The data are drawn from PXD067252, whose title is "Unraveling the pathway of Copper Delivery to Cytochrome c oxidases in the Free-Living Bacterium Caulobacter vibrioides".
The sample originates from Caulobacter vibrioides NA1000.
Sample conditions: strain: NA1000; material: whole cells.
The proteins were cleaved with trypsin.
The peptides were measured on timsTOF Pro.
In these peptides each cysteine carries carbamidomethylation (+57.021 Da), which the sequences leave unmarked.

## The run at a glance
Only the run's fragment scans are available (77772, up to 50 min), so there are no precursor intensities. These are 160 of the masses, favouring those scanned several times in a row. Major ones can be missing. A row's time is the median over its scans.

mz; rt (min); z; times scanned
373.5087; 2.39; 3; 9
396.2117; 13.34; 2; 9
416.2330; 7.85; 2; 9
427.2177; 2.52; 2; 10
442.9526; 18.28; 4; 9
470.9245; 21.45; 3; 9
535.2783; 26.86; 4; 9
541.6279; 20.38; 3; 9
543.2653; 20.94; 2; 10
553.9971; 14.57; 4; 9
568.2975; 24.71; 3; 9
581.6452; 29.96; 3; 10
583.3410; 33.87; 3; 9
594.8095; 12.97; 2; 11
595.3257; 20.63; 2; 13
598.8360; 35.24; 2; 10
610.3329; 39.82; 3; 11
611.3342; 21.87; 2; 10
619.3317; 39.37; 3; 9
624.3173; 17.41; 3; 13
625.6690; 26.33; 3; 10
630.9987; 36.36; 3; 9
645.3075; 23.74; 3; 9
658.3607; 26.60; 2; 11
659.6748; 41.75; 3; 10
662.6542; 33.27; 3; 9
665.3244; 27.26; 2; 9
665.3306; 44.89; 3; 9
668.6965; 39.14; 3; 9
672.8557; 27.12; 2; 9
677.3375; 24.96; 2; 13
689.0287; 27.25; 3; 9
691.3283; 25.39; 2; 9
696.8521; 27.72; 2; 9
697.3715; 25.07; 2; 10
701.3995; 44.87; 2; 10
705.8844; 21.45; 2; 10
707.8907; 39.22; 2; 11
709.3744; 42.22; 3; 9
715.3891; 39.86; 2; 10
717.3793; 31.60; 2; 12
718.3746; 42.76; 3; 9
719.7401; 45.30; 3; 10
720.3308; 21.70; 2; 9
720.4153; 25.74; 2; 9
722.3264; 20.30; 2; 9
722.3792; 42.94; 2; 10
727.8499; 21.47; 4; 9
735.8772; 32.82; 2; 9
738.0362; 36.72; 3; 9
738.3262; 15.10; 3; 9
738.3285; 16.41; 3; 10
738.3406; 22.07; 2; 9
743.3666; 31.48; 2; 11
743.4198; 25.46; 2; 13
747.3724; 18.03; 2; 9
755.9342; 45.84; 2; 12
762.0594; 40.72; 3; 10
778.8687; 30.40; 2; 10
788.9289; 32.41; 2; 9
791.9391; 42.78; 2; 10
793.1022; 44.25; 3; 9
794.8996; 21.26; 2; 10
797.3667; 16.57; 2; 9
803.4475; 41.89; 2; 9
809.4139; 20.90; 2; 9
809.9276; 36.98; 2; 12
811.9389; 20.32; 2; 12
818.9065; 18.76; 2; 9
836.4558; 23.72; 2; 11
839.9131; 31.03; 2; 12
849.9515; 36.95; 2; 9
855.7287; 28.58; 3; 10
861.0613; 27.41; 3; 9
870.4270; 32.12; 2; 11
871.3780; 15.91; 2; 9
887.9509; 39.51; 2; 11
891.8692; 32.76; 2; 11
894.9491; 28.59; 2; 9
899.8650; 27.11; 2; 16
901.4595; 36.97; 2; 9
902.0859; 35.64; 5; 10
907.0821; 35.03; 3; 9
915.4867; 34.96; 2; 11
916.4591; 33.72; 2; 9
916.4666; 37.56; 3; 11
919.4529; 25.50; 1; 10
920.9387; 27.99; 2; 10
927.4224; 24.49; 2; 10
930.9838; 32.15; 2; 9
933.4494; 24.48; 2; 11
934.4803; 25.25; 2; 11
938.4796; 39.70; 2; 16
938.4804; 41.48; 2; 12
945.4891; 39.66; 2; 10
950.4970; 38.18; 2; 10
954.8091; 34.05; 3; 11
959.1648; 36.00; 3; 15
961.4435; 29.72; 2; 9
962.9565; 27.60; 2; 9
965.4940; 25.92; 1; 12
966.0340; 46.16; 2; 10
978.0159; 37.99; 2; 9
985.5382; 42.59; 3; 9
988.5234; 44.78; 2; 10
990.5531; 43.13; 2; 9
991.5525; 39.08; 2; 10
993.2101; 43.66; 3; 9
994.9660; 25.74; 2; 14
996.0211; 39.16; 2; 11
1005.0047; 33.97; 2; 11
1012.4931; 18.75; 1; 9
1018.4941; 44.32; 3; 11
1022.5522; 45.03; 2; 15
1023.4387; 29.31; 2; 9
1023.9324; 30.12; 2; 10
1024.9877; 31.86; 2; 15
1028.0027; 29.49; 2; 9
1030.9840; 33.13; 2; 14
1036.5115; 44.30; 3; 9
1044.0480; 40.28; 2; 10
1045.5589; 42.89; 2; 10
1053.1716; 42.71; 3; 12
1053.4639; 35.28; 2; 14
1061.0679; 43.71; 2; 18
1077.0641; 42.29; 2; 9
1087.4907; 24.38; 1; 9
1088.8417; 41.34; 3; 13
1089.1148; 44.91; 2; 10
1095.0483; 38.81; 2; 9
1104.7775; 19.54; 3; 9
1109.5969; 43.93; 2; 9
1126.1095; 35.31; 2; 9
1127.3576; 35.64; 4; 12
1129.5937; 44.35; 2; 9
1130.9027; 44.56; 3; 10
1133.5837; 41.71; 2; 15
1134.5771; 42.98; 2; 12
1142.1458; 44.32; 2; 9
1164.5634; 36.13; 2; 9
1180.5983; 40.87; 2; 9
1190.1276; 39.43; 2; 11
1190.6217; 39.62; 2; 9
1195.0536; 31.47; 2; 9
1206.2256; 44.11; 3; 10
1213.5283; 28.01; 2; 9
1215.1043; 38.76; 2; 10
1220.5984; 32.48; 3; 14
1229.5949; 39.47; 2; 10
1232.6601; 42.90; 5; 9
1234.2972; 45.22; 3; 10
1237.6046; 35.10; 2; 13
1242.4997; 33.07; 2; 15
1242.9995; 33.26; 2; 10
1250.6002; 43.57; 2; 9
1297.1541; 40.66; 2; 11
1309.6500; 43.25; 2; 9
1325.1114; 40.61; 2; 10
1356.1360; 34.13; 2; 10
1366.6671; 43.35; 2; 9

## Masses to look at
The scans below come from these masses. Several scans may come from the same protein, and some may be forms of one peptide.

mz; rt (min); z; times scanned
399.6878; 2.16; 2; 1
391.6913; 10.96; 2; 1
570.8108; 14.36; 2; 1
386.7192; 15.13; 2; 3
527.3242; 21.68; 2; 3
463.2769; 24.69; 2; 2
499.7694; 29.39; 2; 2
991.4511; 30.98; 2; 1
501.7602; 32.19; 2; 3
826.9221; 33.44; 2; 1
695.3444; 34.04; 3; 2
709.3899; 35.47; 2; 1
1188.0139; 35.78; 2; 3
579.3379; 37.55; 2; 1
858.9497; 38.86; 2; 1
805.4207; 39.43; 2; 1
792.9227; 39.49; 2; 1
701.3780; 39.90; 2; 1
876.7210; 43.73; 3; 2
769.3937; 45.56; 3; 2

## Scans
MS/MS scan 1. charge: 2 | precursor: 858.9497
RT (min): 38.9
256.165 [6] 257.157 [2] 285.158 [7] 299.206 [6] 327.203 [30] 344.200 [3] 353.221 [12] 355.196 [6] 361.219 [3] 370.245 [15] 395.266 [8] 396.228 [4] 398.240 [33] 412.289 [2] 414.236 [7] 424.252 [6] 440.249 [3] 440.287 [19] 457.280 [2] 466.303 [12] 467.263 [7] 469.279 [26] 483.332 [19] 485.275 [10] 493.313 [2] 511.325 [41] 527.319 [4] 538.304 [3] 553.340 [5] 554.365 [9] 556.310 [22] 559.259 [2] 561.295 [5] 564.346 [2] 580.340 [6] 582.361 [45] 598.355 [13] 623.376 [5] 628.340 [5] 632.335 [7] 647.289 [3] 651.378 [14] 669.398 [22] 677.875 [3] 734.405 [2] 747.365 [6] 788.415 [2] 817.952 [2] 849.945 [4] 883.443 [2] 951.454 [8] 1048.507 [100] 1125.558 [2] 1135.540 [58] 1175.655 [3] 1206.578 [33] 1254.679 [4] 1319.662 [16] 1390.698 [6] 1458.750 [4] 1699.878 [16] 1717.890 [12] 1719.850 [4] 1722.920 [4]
Top candidate: AALAALASPGFDAAEVSR
Assignment confidence: secure, 99%
Other contenders: none
From: CpxP-related protein (CCNA_02835, A0A0H3CD80)
Ions assigned: 361.219 y3; 561.295 y5; 632.335 y6; 747.365 y7; 951.454 y9; 1048.507 y10; 1135.540 y11; 1206.578 y12; 1319.662 y13; 1390.698 y14; 256.165 b3; 327.203 b4; 398.240 b5; 511.325 b6; 582.361 b7; 669.398 b8; 493.313 b6-H2O; 564.346 b7-H2O; 651.378 b8-H2O; 299.206 a4; 370.245 a5; 483.332 a6; 554.365 a7; 849.945 parent-H2O^2

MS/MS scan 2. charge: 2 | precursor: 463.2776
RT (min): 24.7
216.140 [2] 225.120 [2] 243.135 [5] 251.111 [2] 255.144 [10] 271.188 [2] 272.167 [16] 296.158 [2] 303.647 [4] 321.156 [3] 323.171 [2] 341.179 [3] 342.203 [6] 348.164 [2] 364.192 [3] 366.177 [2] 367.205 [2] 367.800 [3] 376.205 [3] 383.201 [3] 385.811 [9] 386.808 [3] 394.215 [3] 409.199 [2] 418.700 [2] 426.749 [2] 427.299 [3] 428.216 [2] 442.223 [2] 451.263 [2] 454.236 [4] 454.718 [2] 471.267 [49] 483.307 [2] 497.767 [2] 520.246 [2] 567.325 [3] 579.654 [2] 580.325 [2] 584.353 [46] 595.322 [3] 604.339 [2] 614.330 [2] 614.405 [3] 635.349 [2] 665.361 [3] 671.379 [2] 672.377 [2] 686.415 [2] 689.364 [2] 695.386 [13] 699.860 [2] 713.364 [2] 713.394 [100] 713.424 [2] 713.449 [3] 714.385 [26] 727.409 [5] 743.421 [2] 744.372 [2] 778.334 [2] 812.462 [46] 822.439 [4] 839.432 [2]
Top candidate: IVEIAQPR
Assignment confidence: secure, 99%
Other contenders: none
From: NADPH-dependent 7-cyano-7-deazaguanine reductase (queF, B8H0X4)
Ions assigned: 471.267 y4; 584.353 y5; 713.394 y6; 812.462 y7; 342.203 b3; 255.144 y2-NH3; 383.201 y3-NH3; 454.236 y4-NH3; 567.325 y5-NH3; 695.386 y6-H2O; 243.135 internal EI

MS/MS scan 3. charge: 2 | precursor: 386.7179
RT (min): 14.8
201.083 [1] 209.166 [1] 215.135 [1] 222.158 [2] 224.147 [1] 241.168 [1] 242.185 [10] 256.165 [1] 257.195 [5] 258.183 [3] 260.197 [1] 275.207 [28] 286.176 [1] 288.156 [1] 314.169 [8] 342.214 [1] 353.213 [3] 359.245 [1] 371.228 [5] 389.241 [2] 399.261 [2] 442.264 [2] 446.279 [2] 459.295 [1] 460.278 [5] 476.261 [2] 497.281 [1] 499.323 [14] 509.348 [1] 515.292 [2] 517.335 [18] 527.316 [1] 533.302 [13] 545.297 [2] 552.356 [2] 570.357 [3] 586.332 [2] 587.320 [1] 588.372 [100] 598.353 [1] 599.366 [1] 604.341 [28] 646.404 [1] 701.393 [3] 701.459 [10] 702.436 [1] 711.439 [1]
Top candidate: APASSLAR
Assignment confidence: secure, 99%
Other contenders: none
From: Hydroxymethylglutaryl-CoA lyase (CCNA_00500, A0A0H3C5J6)
Ions assigned: 359.245 y3; 446.279 y4; 533.302 y5; 604.341 y6; 701.393 y7; 342.214 y3-NH3; 515.292 y5-H2O; 586.332 y6-H2O; 587.320 y6-NH3

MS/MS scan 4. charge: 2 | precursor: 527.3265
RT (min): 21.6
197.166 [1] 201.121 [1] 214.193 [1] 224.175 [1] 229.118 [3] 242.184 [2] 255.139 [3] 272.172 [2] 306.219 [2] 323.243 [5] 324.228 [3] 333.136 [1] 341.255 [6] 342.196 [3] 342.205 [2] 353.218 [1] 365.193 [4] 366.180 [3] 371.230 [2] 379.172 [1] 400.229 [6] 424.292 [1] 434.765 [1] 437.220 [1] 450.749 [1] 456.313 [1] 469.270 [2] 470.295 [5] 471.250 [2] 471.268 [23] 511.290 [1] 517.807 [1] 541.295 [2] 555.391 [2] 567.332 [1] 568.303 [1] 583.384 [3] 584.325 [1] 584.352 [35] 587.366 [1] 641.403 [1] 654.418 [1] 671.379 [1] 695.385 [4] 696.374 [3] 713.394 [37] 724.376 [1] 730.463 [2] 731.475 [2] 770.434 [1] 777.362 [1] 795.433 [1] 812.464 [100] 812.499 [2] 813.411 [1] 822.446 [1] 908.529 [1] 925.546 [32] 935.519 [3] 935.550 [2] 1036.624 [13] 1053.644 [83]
Compared with scan 2, the neutral mass is about 128.10 Da heavier. Recurring here: scan 2's y4, y5, y6 and y7. Shifted by that mass: that scan's b3 to 470.295 (b4 here).
Top candidate: KIVEIAQPR
Assignment confidence: secure, 99%
Other contenders: none
From: NADPH-dependent 7-cyano-7-deazaguanine reductase (queF, B8H0X4)
Ions assigned: 272.172 y2; 400.229 y3; 471.268 y4; 584.352 y5; 713.394 y6; 812.464 y7; 925.546 y8; 242.184 b2; 341.255 b3; 470.295 b4; 583.384 b5; 654.418 b6; 695.385 y6-H2O; 696.374 y6-NH3; 795.433 y7-NH3; 224.175 b2-H2O; 323.243 b3-H2O; 324.228 b3-NH3; 214.193 a2; 1053.644 parent; 201.121 internal VE-CO; 229.118 internal VE; 342.205 internal IVE

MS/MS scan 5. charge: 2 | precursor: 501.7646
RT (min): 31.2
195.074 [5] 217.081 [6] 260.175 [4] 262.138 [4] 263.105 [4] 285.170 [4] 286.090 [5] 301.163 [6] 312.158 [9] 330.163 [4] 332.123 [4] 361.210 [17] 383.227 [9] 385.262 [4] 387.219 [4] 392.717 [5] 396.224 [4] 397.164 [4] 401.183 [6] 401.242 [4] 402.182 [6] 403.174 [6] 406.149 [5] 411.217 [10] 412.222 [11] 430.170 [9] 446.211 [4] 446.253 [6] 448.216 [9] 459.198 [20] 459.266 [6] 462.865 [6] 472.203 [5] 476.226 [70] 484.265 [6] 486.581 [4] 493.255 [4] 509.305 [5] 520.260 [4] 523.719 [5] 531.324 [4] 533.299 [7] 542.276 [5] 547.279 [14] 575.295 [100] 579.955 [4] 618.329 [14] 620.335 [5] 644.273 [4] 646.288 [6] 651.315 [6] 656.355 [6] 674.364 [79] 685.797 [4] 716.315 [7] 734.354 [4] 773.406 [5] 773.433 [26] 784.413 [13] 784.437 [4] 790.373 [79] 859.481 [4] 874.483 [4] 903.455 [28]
Top candidate: VLGDAWVDK
Assignment confidence: secure, 99%
Other contenders: none
From: 3-oxoadipate enol-lactonase/4-carboxymuconolactone decarboxylase (CCNA_02494, A0A0H3C984)
Ions assigned: 262.138 y2; 361.210 y3; 547.279 y4; 618.329 y5; 790.373 y7; 903.455 y8; 716.315 y6-NH3; 493.255 parent-NH3^2; 401.183 internal WVD; 430.170 internal GDAW
Apparently also in the isolation window: ETVVVWDR, 2+, precursor 502.26. Ions: 330.163 b3; 476.226 y3; 575.295 y4; 674.364 y5; 773.433 y6; 874.483 y7

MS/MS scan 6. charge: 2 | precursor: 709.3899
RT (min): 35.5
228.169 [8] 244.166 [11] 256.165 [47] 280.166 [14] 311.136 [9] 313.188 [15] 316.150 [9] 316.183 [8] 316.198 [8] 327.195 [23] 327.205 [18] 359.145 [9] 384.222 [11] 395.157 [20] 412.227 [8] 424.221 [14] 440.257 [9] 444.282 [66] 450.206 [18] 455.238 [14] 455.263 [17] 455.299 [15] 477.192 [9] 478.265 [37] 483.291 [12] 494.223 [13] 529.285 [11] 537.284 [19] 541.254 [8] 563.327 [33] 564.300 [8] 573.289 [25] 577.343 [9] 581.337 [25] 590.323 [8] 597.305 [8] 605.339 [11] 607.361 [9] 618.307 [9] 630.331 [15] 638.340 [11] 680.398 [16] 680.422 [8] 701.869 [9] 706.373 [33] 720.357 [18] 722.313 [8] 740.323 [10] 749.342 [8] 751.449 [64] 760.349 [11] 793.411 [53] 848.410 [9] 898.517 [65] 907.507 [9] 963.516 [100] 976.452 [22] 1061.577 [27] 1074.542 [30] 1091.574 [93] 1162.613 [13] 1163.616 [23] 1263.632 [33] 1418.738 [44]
Top candidate: AALAQGLSEVYAPK
Assignment confidence: secure, 99%
Other contenders: none
From: CpxP-related protein (CCNA_02835, A0A0H3CD80)
Ions assigned: 244.166 y2; 478.265 y4; 577.343 y5; 706.373 y6; 793.411 y7; 963.516 y9; 1091.574 y10; 1162.613 y11; 638.340 y12^2; 256.165 b3; 327.205 b4; 455.263 b5; 1074.542 y10-NH3; 537.284 y10-H2O^2; 573.289 y11-NH3^2; 607.361 b7-H2O; 228.169 a3; 313.188 internal LAQ; 316.150 internal SEV; 384.222 internal ALAQ

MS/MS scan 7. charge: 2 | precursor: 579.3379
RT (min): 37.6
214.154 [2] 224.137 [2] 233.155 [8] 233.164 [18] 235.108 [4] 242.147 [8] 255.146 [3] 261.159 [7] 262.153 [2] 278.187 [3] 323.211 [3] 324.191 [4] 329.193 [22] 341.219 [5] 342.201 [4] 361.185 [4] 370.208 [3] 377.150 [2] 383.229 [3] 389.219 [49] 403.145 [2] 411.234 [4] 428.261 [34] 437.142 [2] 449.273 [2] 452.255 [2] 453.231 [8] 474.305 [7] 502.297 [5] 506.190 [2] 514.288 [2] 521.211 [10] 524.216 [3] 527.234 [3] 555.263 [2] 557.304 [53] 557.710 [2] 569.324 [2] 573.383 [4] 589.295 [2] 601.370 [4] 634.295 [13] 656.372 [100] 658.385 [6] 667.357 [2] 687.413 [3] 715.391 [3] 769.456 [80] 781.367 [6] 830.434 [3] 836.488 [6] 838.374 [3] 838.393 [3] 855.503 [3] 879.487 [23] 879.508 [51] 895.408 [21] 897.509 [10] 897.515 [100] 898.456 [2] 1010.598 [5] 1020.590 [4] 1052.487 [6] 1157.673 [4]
Top candidate: FIQIVEVGPR
Assignment confidence: secure, 99%
Other contenders: none
From: Hydroxymethylglutaryl-CoA lyase (CCNA_00500, A0A0H3C5J6)
Ions assigned: 329.193 y3; 428.261 y4; 557.304 y5; 656.372 y6; 769.456 y7; 897.515 y8; 1010.598 y9; 261.159 b2; 389.219 b3; 502.297 b4; 601.370 b5; 255.146 y2-NH3; 411.234 y4-NH3; 879.508 y8-H2O; 233.164 a2; 474.305 a4; 1157.673 parent; 324.191 internal IVE-H2O; 341.219 internal QIV; 342.201 internal IVE

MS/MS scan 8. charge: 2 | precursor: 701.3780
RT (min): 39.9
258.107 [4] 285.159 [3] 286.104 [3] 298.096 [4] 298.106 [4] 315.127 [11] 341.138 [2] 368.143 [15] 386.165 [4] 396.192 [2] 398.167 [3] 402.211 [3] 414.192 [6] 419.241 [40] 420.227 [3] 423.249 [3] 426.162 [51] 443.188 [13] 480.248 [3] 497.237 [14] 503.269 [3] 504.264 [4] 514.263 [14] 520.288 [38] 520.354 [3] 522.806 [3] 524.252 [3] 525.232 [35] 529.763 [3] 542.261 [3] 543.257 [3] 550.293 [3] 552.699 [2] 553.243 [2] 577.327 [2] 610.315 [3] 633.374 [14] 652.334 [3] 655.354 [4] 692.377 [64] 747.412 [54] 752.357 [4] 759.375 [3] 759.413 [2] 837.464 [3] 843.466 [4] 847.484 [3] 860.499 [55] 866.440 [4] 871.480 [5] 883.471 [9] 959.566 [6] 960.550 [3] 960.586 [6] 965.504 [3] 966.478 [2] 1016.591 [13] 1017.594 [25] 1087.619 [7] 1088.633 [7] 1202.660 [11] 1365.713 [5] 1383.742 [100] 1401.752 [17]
Top candidate: QADAGVINLTPFR
Assignment confidence: secure, 99%
Other contenders: none
From: Nucleoside 2-deoxyribosyltransferase (CCNA_02201, A0A0H3CBF8)
Ions assigned: 419.241 y3; 520.288 y4; 633.374 y5; 747.412 y6; 860.499 y7; 959.566 y8; 1016.591 y9; 1087.619 y10; 1202.660 y11; 315.127 b3; 386.165 b4; 443.188 b5; 542.261 b6; 655.354 b7; 402.211 y3-NH3; 503.269 y4-NH3; 843.466 y7-NH3; 298.106 b3-NH3; 426.162 b5-NH3; 524.252 b6-H2O; 525.232 b6-NH3; 752.357 b8-NH3; 965.504 b10-H2O; 966.478 b10-NH3; 514.263 a6; 692.377 parent-H2O^2; 1401.752 parent; 258.107 internal ADA

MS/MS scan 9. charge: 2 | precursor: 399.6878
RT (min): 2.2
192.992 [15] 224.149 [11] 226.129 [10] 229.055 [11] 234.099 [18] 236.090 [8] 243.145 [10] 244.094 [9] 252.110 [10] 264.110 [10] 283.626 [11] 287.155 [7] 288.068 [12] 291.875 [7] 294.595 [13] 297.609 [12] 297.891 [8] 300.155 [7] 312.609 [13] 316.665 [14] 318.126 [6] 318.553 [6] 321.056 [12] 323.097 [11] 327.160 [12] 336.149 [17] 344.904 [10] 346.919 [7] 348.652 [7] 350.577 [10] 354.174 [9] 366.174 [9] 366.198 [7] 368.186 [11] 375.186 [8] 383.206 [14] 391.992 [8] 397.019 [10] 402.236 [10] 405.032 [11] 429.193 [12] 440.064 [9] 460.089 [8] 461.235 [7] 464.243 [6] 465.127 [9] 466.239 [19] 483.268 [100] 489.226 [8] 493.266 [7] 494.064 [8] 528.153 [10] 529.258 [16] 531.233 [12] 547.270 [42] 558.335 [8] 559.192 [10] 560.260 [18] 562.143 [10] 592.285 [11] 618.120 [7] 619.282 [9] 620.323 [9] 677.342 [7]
Top candidate: GGHM(ox)PGAR
Assignment confidence: uncertain, 60%
Other contenders: none
From: 3-mercaptopyruvate sulfurtransferase (CCNA_01492, A0A0H3C879), if the peptide is right
Ions assigned: 547.270 y5; 252.110 b3; 383.206 y4-NH3; 483.268 y5-CH4SO; 620.323 y6-CH4SO; 234.099 b3-H2O; 560.260 b7-CH4SO

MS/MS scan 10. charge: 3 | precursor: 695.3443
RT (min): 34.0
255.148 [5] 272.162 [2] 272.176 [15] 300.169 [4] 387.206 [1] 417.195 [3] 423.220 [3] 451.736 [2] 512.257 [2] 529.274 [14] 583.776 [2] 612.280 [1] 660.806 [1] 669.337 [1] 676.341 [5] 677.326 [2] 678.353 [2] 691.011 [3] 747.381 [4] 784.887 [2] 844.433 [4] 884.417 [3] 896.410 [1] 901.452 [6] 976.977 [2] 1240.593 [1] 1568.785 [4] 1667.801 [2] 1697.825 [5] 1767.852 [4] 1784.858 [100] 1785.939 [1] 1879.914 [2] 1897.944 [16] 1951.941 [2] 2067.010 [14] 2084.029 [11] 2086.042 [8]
Top candidate: WISEGRPIEDGPAFPQER
Assignment confidence: secure, 99%
Other contenders: none
From: 3-mercaptopyruvate sulfurtransferase (CCNA_01492, A0A0H3C879)
Ions assigned: 529.274 y4; 676.341 y5; 747.381 y6; 844.433 y7; 901.452 y8; 1568.785 y14; 784.887 y14^2; 1697.825 y15; 1784.858 y16; 1897.944 y17; 300.169 b2; 387.206 b3; 1240.593 b11; 669.337 b12^2; 884.417 y8-NH3; 1767.852 y16-NH3; 1879.914 y17-H2O; 583.776 b10-NH3^2; 272.176 a2; 2084.029 parent

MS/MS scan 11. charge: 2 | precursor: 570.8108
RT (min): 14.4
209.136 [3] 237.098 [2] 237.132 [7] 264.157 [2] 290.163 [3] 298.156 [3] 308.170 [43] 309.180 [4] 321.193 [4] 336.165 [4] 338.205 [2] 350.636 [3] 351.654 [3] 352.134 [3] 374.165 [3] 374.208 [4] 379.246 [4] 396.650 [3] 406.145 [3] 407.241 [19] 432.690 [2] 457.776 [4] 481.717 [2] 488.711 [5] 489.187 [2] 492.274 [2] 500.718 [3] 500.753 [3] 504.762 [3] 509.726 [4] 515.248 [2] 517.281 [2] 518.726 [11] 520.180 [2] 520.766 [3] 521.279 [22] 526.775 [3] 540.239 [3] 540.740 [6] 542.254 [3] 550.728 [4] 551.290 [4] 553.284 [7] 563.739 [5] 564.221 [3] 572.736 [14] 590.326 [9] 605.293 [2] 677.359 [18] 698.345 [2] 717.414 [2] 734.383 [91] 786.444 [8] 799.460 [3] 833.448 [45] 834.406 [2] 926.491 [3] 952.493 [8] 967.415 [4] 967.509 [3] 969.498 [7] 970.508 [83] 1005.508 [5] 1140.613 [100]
Top candidate: VAHVGSASTGVR
Assignment confidence: secure, 99%
Other contenders: none
From: Glycosyltransferase (CCNA_03747, A0A0H3CCD2)
Ions assigned: 590.326 y6; 677.359 y7; 734.383 y8; 833.448 y9; 970.508 y10; 521.279 y11^2; 308.170 b3; 407.241 b4; 551.290 b6; 952.493 y10-H2O; 290.163 b3-H2O; 379.246 a4; 1140.613 parent

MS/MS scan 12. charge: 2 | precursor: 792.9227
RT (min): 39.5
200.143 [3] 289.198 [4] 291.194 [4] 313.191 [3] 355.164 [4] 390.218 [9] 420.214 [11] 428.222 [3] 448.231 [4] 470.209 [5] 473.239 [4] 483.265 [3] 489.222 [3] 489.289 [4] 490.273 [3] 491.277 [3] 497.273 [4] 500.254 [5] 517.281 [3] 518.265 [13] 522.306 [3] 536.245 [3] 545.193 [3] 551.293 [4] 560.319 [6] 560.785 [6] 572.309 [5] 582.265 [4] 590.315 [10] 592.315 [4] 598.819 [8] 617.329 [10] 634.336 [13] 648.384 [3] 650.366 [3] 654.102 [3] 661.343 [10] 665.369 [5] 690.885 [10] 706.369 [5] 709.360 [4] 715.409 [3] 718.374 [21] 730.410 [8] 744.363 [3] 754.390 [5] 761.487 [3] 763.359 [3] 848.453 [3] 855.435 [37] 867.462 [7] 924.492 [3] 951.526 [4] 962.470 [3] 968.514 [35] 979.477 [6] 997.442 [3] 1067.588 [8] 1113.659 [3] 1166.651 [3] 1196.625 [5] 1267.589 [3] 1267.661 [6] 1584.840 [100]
Top candidate: GFLAEVLHGAAVSDAK
Assignment confidence: secure, 99%
Other contenders: none
From: 3-oxoadipate enol-lactonase/4-carboxymuconolactone decarboxylase (CCNA_02494, A0A0H3C984)
Ions assigned: 420.214 y4; 590.315 y6; 661.343 y7; 718.374 y8; 855.435 y9; 428.222 y9^2; 968.514 y10; 1067.588 y11; 1196.625 y12; 598.819 y12^2; 1267.661 y13; 634.336 y13^2; 690.885 y14^2; 518.265 b5; 617.329 b6; 730.410 b7; 867.462 b8; 924.492 b9; 572.309 y6-H2O; 500.254 b5-H2O; 1584.840 parent

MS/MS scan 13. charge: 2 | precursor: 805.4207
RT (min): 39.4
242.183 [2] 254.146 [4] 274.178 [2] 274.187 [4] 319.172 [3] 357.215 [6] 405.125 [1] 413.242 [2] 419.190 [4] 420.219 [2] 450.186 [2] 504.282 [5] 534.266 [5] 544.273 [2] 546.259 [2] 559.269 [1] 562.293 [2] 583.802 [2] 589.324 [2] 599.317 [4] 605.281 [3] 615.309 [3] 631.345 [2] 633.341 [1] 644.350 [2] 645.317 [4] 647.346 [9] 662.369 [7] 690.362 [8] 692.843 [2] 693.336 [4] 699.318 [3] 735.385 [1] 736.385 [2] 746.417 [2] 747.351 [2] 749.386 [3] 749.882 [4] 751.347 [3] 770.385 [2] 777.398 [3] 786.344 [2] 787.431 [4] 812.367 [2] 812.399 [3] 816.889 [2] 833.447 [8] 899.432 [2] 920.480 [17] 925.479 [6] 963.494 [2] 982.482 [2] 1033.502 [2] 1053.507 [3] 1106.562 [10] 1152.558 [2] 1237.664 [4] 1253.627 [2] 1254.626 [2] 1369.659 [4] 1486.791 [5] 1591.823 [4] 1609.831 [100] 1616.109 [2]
Top candidate: LKDFWSSVLNTSGR
Assignment confidence: secure, 99%
Other contenders: none
From: Truncated hemoglobin (CCNA_03152, A0A0H3CE28)
Ions assigned: 319.172 y3; 420.219 y4; 534.266 y5; 647.346 y6; 746.417 y7; 833.447 y8; 920.480 y9; 1106.562 y10; 1253.627 y11; 357.215 b3; 504.282 b4; 690.362 b5; 777.398 b6; 963.494 b8; 662.369 a5; 1609.831 parent; 1254.626 y11+i

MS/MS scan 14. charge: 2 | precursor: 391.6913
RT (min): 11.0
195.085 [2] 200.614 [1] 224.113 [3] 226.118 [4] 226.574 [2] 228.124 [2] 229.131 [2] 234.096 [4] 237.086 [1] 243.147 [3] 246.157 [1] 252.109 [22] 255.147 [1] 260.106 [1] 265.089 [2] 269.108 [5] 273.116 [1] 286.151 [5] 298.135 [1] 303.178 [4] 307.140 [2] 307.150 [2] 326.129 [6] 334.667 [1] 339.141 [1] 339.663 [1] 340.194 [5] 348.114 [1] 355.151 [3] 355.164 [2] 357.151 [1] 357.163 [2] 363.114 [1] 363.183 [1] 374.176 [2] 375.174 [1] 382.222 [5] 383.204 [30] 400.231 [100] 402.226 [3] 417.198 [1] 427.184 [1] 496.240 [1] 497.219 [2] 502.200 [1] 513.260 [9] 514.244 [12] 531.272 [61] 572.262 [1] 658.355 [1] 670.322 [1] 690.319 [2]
Top candidate: GGHMPGAR
Assignment confidence: secure, 99%
Other contenders: none
From: 3-mercaptopyruvate sulfurtransferase (CCNA_01492, A0A0H3C879)
Ions assigned: 246.157 y2; 303.178 y3; 400.231 y4; 531.272 y5; 334.667 y6^2; 363.183 y7^2; 252.109 b3; 229.131 y2-NH3; 286.151 y3-NH3; 382.222 y4-H2O; 383.204 y4-NH3; 514.244 y5-NH3; 234.096 b3-H2O; 224.113 a3; 226.118 internal PGA; 269.108 internal HM; 326.129 internal GHM

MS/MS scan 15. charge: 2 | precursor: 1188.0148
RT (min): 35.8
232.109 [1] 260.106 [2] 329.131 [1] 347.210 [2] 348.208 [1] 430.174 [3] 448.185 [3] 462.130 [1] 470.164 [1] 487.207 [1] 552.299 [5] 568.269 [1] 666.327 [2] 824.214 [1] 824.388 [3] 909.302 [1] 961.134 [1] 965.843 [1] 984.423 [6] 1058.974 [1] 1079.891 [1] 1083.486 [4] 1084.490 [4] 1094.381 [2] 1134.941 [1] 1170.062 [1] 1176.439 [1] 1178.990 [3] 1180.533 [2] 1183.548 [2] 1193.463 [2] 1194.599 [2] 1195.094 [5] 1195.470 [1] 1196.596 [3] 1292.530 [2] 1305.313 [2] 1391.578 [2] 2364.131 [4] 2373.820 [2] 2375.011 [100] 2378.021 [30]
Top candidate: CVSTGCDEANVVVCASDGFATR
Assignment confidence: probable, 90%
Other contenders: none
From: Hydroxymethylglutaryl-CoA lyase (CCNA_00500, A0A0H3C5J6)
Ions assigned: 347.210 y3; 666.327 y6; 824.388 y8; 984.423 y9; 1083.486 y10; 260.106 b2; 448.185 b4; 909.302 b8; 1094.381 b10; 1193.463 b11; 1292.530 b12; 1391.578 b13; 329.131 b3-H2O; 430.174 b4-H2O; 1176.439 b11-NH3; 232.109 a2; 1178.990 parent-H2O^2; 2375.011 parent; 1084.490 y10+i

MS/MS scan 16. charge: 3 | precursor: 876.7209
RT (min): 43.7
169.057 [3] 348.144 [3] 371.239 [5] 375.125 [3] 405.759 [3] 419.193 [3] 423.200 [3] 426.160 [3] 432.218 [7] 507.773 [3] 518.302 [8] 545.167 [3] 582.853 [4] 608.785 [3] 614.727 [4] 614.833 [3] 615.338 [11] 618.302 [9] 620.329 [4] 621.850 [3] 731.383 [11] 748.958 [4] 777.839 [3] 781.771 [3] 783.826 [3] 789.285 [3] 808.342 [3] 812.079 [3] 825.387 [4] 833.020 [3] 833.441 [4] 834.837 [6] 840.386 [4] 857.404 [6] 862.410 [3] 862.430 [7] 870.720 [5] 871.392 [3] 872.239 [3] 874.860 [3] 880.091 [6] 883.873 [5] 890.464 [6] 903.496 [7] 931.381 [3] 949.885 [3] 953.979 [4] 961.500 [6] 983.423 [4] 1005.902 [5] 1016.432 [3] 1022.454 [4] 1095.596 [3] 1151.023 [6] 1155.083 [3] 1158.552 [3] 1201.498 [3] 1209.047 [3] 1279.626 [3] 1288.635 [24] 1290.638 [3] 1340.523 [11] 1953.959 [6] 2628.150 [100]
Top candidate: DPDGCMIEDHGLPETVMLWGEAR
Assignment confidence: probable, 90%
Other contenders: none
From: Nucleoside 2-deoxyribosyltransferase (CCNA_02201, A0A0H3CBF8)
Ions assigned: 432.218 y4; 618.302 y5; 731.383 y6; 862.430 y7; 961.500 y8; 1288.635 y11; 1151.023 y20^2; 545.167 b5; 789.285 b7; 1340.523 b12; 783.826 b14^2; 883.873 b16^2; 423.200 y7-NH3^2; 874.860 b16-H2O^2; 870.720 parent-H2O^3; 2628.150 parent

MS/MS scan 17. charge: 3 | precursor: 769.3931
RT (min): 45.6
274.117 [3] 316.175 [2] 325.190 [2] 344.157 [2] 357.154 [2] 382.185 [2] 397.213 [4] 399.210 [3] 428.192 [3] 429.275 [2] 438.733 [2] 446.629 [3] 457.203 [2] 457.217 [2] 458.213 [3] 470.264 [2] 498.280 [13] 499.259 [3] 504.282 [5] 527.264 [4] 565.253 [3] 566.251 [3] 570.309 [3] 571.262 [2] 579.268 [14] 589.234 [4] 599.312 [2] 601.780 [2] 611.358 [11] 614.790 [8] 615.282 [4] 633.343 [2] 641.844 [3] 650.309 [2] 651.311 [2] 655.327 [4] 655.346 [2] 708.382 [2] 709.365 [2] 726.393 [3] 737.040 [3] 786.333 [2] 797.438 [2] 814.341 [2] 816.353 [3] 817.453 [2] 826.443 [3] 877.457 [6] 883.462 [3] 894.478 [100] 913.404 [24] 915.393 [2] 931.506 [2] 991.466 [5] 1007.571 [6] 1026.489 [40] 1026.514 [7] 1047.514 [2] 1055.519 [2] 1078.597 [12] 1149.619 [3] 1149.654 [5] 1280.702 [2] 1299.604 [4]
Top candidate: VPQMAGAEEIMAALPADLVHSR
Assignment confidence: secure, 98%
Other contenders: none
From: Hydroxymethylglutaryl-CoA lyase (CCNA_00500, A0A0H3C5J6)
Ions assigned: 399.210 y3; 498.280 y4; 611.358 y5; 726.393 y6; 797.438 y7; 894.478 y8; 1007.571 y9; 504.282 y9^2; 1078.597 y10; 1149.654 y11; 1280.702 y12; 826.443 y15^2; 1055.519 y20^2; 325.190 b3; 527.264 b5; 655.327 b7; 913.404 b9; 1026.489 b10; 1299.604 b13; 382.185 y3-NH3; 708.382 y6-H2O; 709.365 y6-NH3; 877.457 y8-NH3; 438.733 y8-H2O^2

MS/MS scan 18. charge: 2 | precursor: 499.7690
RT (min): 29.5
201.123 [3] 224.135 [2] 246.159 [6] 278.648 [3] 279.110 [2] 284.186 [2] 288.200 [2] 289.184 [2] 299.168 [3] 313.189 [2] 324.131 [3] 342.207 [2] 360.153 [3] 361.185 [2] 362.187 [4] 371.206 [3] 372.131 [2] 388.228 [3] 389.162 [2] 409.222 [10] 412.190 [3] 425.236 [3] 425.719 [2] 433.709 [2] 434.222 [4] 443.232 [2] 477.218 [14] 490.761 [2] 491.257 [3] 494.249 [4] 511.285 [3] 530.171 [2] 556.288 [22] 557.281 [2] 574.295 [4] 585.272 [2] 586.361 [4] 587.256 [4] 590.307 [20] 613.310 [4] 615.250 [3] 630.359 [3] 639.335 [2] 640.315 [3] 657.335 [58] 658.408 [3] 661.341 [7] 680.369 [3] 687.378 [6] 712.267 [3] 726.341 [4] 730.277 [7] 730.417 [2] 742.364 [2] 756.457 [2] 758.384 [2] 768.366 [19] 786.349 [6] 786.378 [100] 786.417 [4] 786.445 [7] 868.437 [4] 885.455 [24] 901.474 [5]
Top candidate: LVETFYAR
Assignment confidence: secure, 99%
Other contenders: none
From: Truncated hemoglobin (CCNA_03152, A0A0H3CE28)
Ions assigned: 246.159 y2; 409.222 y3; 556.288 y4; 278.648 y4^2; 657.335 y5; 786.378 y6; 885.455 y7; 443.232 y7^2; 342.207 b3; 590.307 b5; 639.335 y5-H2O; 640.315 y5-NH3; 768.366 y6-H2O; 868.437 y7-NH3; 434.222 y7-H2O^2; 425.236 b4-H2O; 490.761 parent-H2O^2; 491.257 parent-NH3^2; 412.190 internal TFY

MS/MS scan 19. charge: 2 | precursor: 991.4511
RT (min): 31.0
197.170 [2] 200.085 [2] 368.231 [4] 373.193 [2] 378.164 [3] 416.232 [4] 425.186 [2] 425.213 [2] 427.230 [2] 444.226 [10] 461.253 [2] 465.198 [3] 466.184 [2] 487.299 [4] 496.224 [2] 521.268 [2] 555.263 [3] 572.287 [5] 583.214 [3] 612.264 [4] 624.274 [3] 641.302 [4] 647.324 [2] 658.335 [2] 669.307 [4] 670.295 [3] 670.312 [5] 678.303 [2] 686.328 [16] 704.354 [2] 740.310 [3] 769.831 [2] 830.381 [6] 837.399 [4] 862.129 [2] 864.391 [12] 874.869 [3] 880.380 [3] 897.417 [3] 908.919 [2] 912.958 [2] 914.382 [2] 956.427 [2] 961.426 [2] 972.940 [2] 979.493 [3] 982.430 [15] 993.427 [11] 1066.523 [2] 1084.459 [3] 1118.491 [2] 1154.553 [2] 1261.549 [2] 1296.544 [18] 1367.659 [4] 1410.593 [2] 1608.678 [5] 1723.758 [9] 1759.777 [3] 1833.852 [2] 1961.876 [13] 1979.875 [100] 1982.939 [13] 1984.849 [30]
Top candidate: AGMLAQNPDGYCGCGAAIR
Assignment confidence: probable, 90%
Other contenders: none
From: 3-oxoadipate enol-lactonase/4-carboxymuconolactone decarboxylase (CCNA_02494, A0A0H3C984)
Ions assigned: 487.299 y5; 647.324 y6; 704.354 y7; 864.391 y8; 1084.459 y10; 1296.544 y12; 1410.593 y13; 769.831 y14^2; 373.193 b4; 444.226 b5; 572.287 b6; 686.328 b7; 1118.491 b11; 555.263 b6-NH3; 669.307 b7-NH3; 416.232 a5; 658.335 a7; 982.430 parent-H2O^2; 427.230 internal LAQN

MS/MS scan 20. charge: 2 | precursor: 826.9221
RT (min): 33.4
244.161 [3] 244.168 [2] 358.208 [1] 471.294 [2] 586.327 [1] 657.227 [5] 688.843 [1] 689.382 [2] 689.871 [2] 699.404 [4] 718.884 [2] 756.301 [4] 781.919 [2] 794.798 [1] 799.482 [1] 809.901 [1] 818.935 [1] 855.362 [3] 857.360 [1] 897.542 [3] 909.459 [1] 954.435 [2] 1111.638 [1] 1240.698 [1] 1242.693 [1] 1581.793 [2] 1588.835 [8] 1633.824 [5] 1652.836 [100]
Top candidate: AM(ox)GHEDVVVLDGGLPK
Assignment confidence: secure, 99%
Other contenders: none
From: 3-mercaptopyruvate sulfurtransferase (CCNA_01492, A0A0H3C879)
Ions assigned: 244.168 y2; 471.294 y5; 586.327 y6; 699.404 y7; 897.542 y9; 1111.638 y11; 1240.698 y12; 689.382 y13^2; 1581.793 y15; 657.227 b6; 756.301 b7; 855.362 b8; 954.435 b9; 1652.836 parent

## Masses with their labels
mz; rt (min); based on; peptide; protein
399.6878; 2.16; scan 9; GGHM(ox)PGAR (uncertain); 3-mercaptopyruvate sulfurtransferase (A0A0H3C879), if the peptide is right
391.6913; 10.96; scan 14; GGHMPGAR; 3-mercaptopyruvate sulfurtransferase (A0A0H3C879)
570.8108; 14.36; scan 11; VAHVGSASTGVR; Glycosyltransferase (A0A0H3CCD2)
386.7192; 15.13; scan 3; APASSLAR; Hydroxymethylglutaryl-CoA lyase (A0A0H3C5J6)
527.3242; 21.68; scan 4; KIVEIAQPR; queF
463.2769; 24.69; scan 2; IVEIAQPR; queF
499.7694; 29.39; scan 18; LVETFYAR; Truncated hemoglobin (A0A0H3CE28)
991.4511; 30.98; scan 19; AGMLAQNPDGYCGCGAAIR; 3-oxoadipate enol-lactonase/4-carboxymuconolactone decarboxylase (A0A0H3C984)
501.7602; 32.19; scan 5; VLGDAWVDK; 3-oxoadipate enol-lactonase/4-carboxymuconolactone decarboxylase (A0A0H3C984)
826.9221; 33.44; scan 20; AM(ox)GHEDVVVLDGGLPK; 3-mercaptopyruvate sulfurtransferase (A0A0H3C879)
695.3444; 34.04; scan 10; WISEGRPIEDGPAFPQER; 3-mercaptopyruvate sulfurtransferase (A0A0H3C879)
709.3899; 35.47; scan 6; AALAQGLSEVYAPK; CpxP-related protein (A0A0H3CD80)
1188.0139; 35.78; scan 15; CVSTGCDEANVVVCASDGFATR; Hydroxymethylglutaryl-CoA lyase (A0A0H3C5J6)
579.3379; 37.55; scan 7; FIQIVEVGPR; Hydroxymethylglutaryl-CoA lyase (A0A0H3C5J6)
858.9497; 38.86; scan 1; AALAALASPGFDAAEVSR; CpxP-related protein (A0A0H3CD80)
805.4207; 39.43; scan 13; LKDFWSSVLNTSGR; Truncated hemoglobin (A0A0H3CE28)
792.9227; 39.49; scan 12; GFLAEVLHGAAVSDAK; 3-oxoadipate enol-lactonase/4-carboxymuconolactone decarboxylase (A0A0H3C984)
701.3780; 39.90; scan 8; QADAGVINLTPFR; Nucleoside 2-deoxyribosyltransferase (A0A0H3CBF8)
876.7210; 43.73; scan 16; DPDGCMIEDHGLPETVMLWGEAR; Nucleoside 2-deoxyribosyltransferase (A0A0H3CBF8)
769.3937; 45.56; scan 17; VPQMAGAEEIMAALPADLVHSR; Hydroxymethylglutaryl-CoA lyase (A0A0H3C5J6)

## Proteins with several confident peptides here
- Scans 1 and 6: 2 peptides of CpxP-related protein (CCNA_02835, A0A0H3CD80). These scans cover residues 139-156 and 189-202 of its 209 residues.
- Scans 2 and 4: 2 peptides of NADPH-dependent 7-cyano-7-deazaguanine reductase (queF, B8H0X4). These scans cover residues 100-108 of its 151 residues.
- Scans 3, 7, 15 and 17: 4 peptides of Hydroxymethylglutaryl-CoA lyase (CCNA_00500, A0A0H3C5J6). These scans cover residues 4-13, 54-75, 88-109 and 286-293 of its 299 residues.
- Scans 5, 12 and 19: 3 peptides of 3-oxoadipate enol-lactonase/4-carboxymuconolactone decarboxylase (CCNA_02494, A0A0H3C984). These scans cover residues 170-188, 255-270 and 284-292 of its 393 residues.
- Scans 8 and 16: 2 peptides of Nucleoside 2-deoxyribosyltransferase (CCNA_02201, A0A0H3CBF8). These scans cover residues 67-79 and 135-157 of its 186 residues.
- Scans 10, 14 and 20: 3 peptides of 3-mercaptopyruvate sulfurtransferase (CCNA_01492, A0A0H3C879). These scans cover residues 111-144 and 194-201 of its 285 residues. Scan 9 may belong here too.
- Scans 13 and 18: 2 peptides of Truncated hemoglobin (CCNA_03152, A0A0H3CE28). These scans cover residues 24-31 and 58-71 of its 137 residues.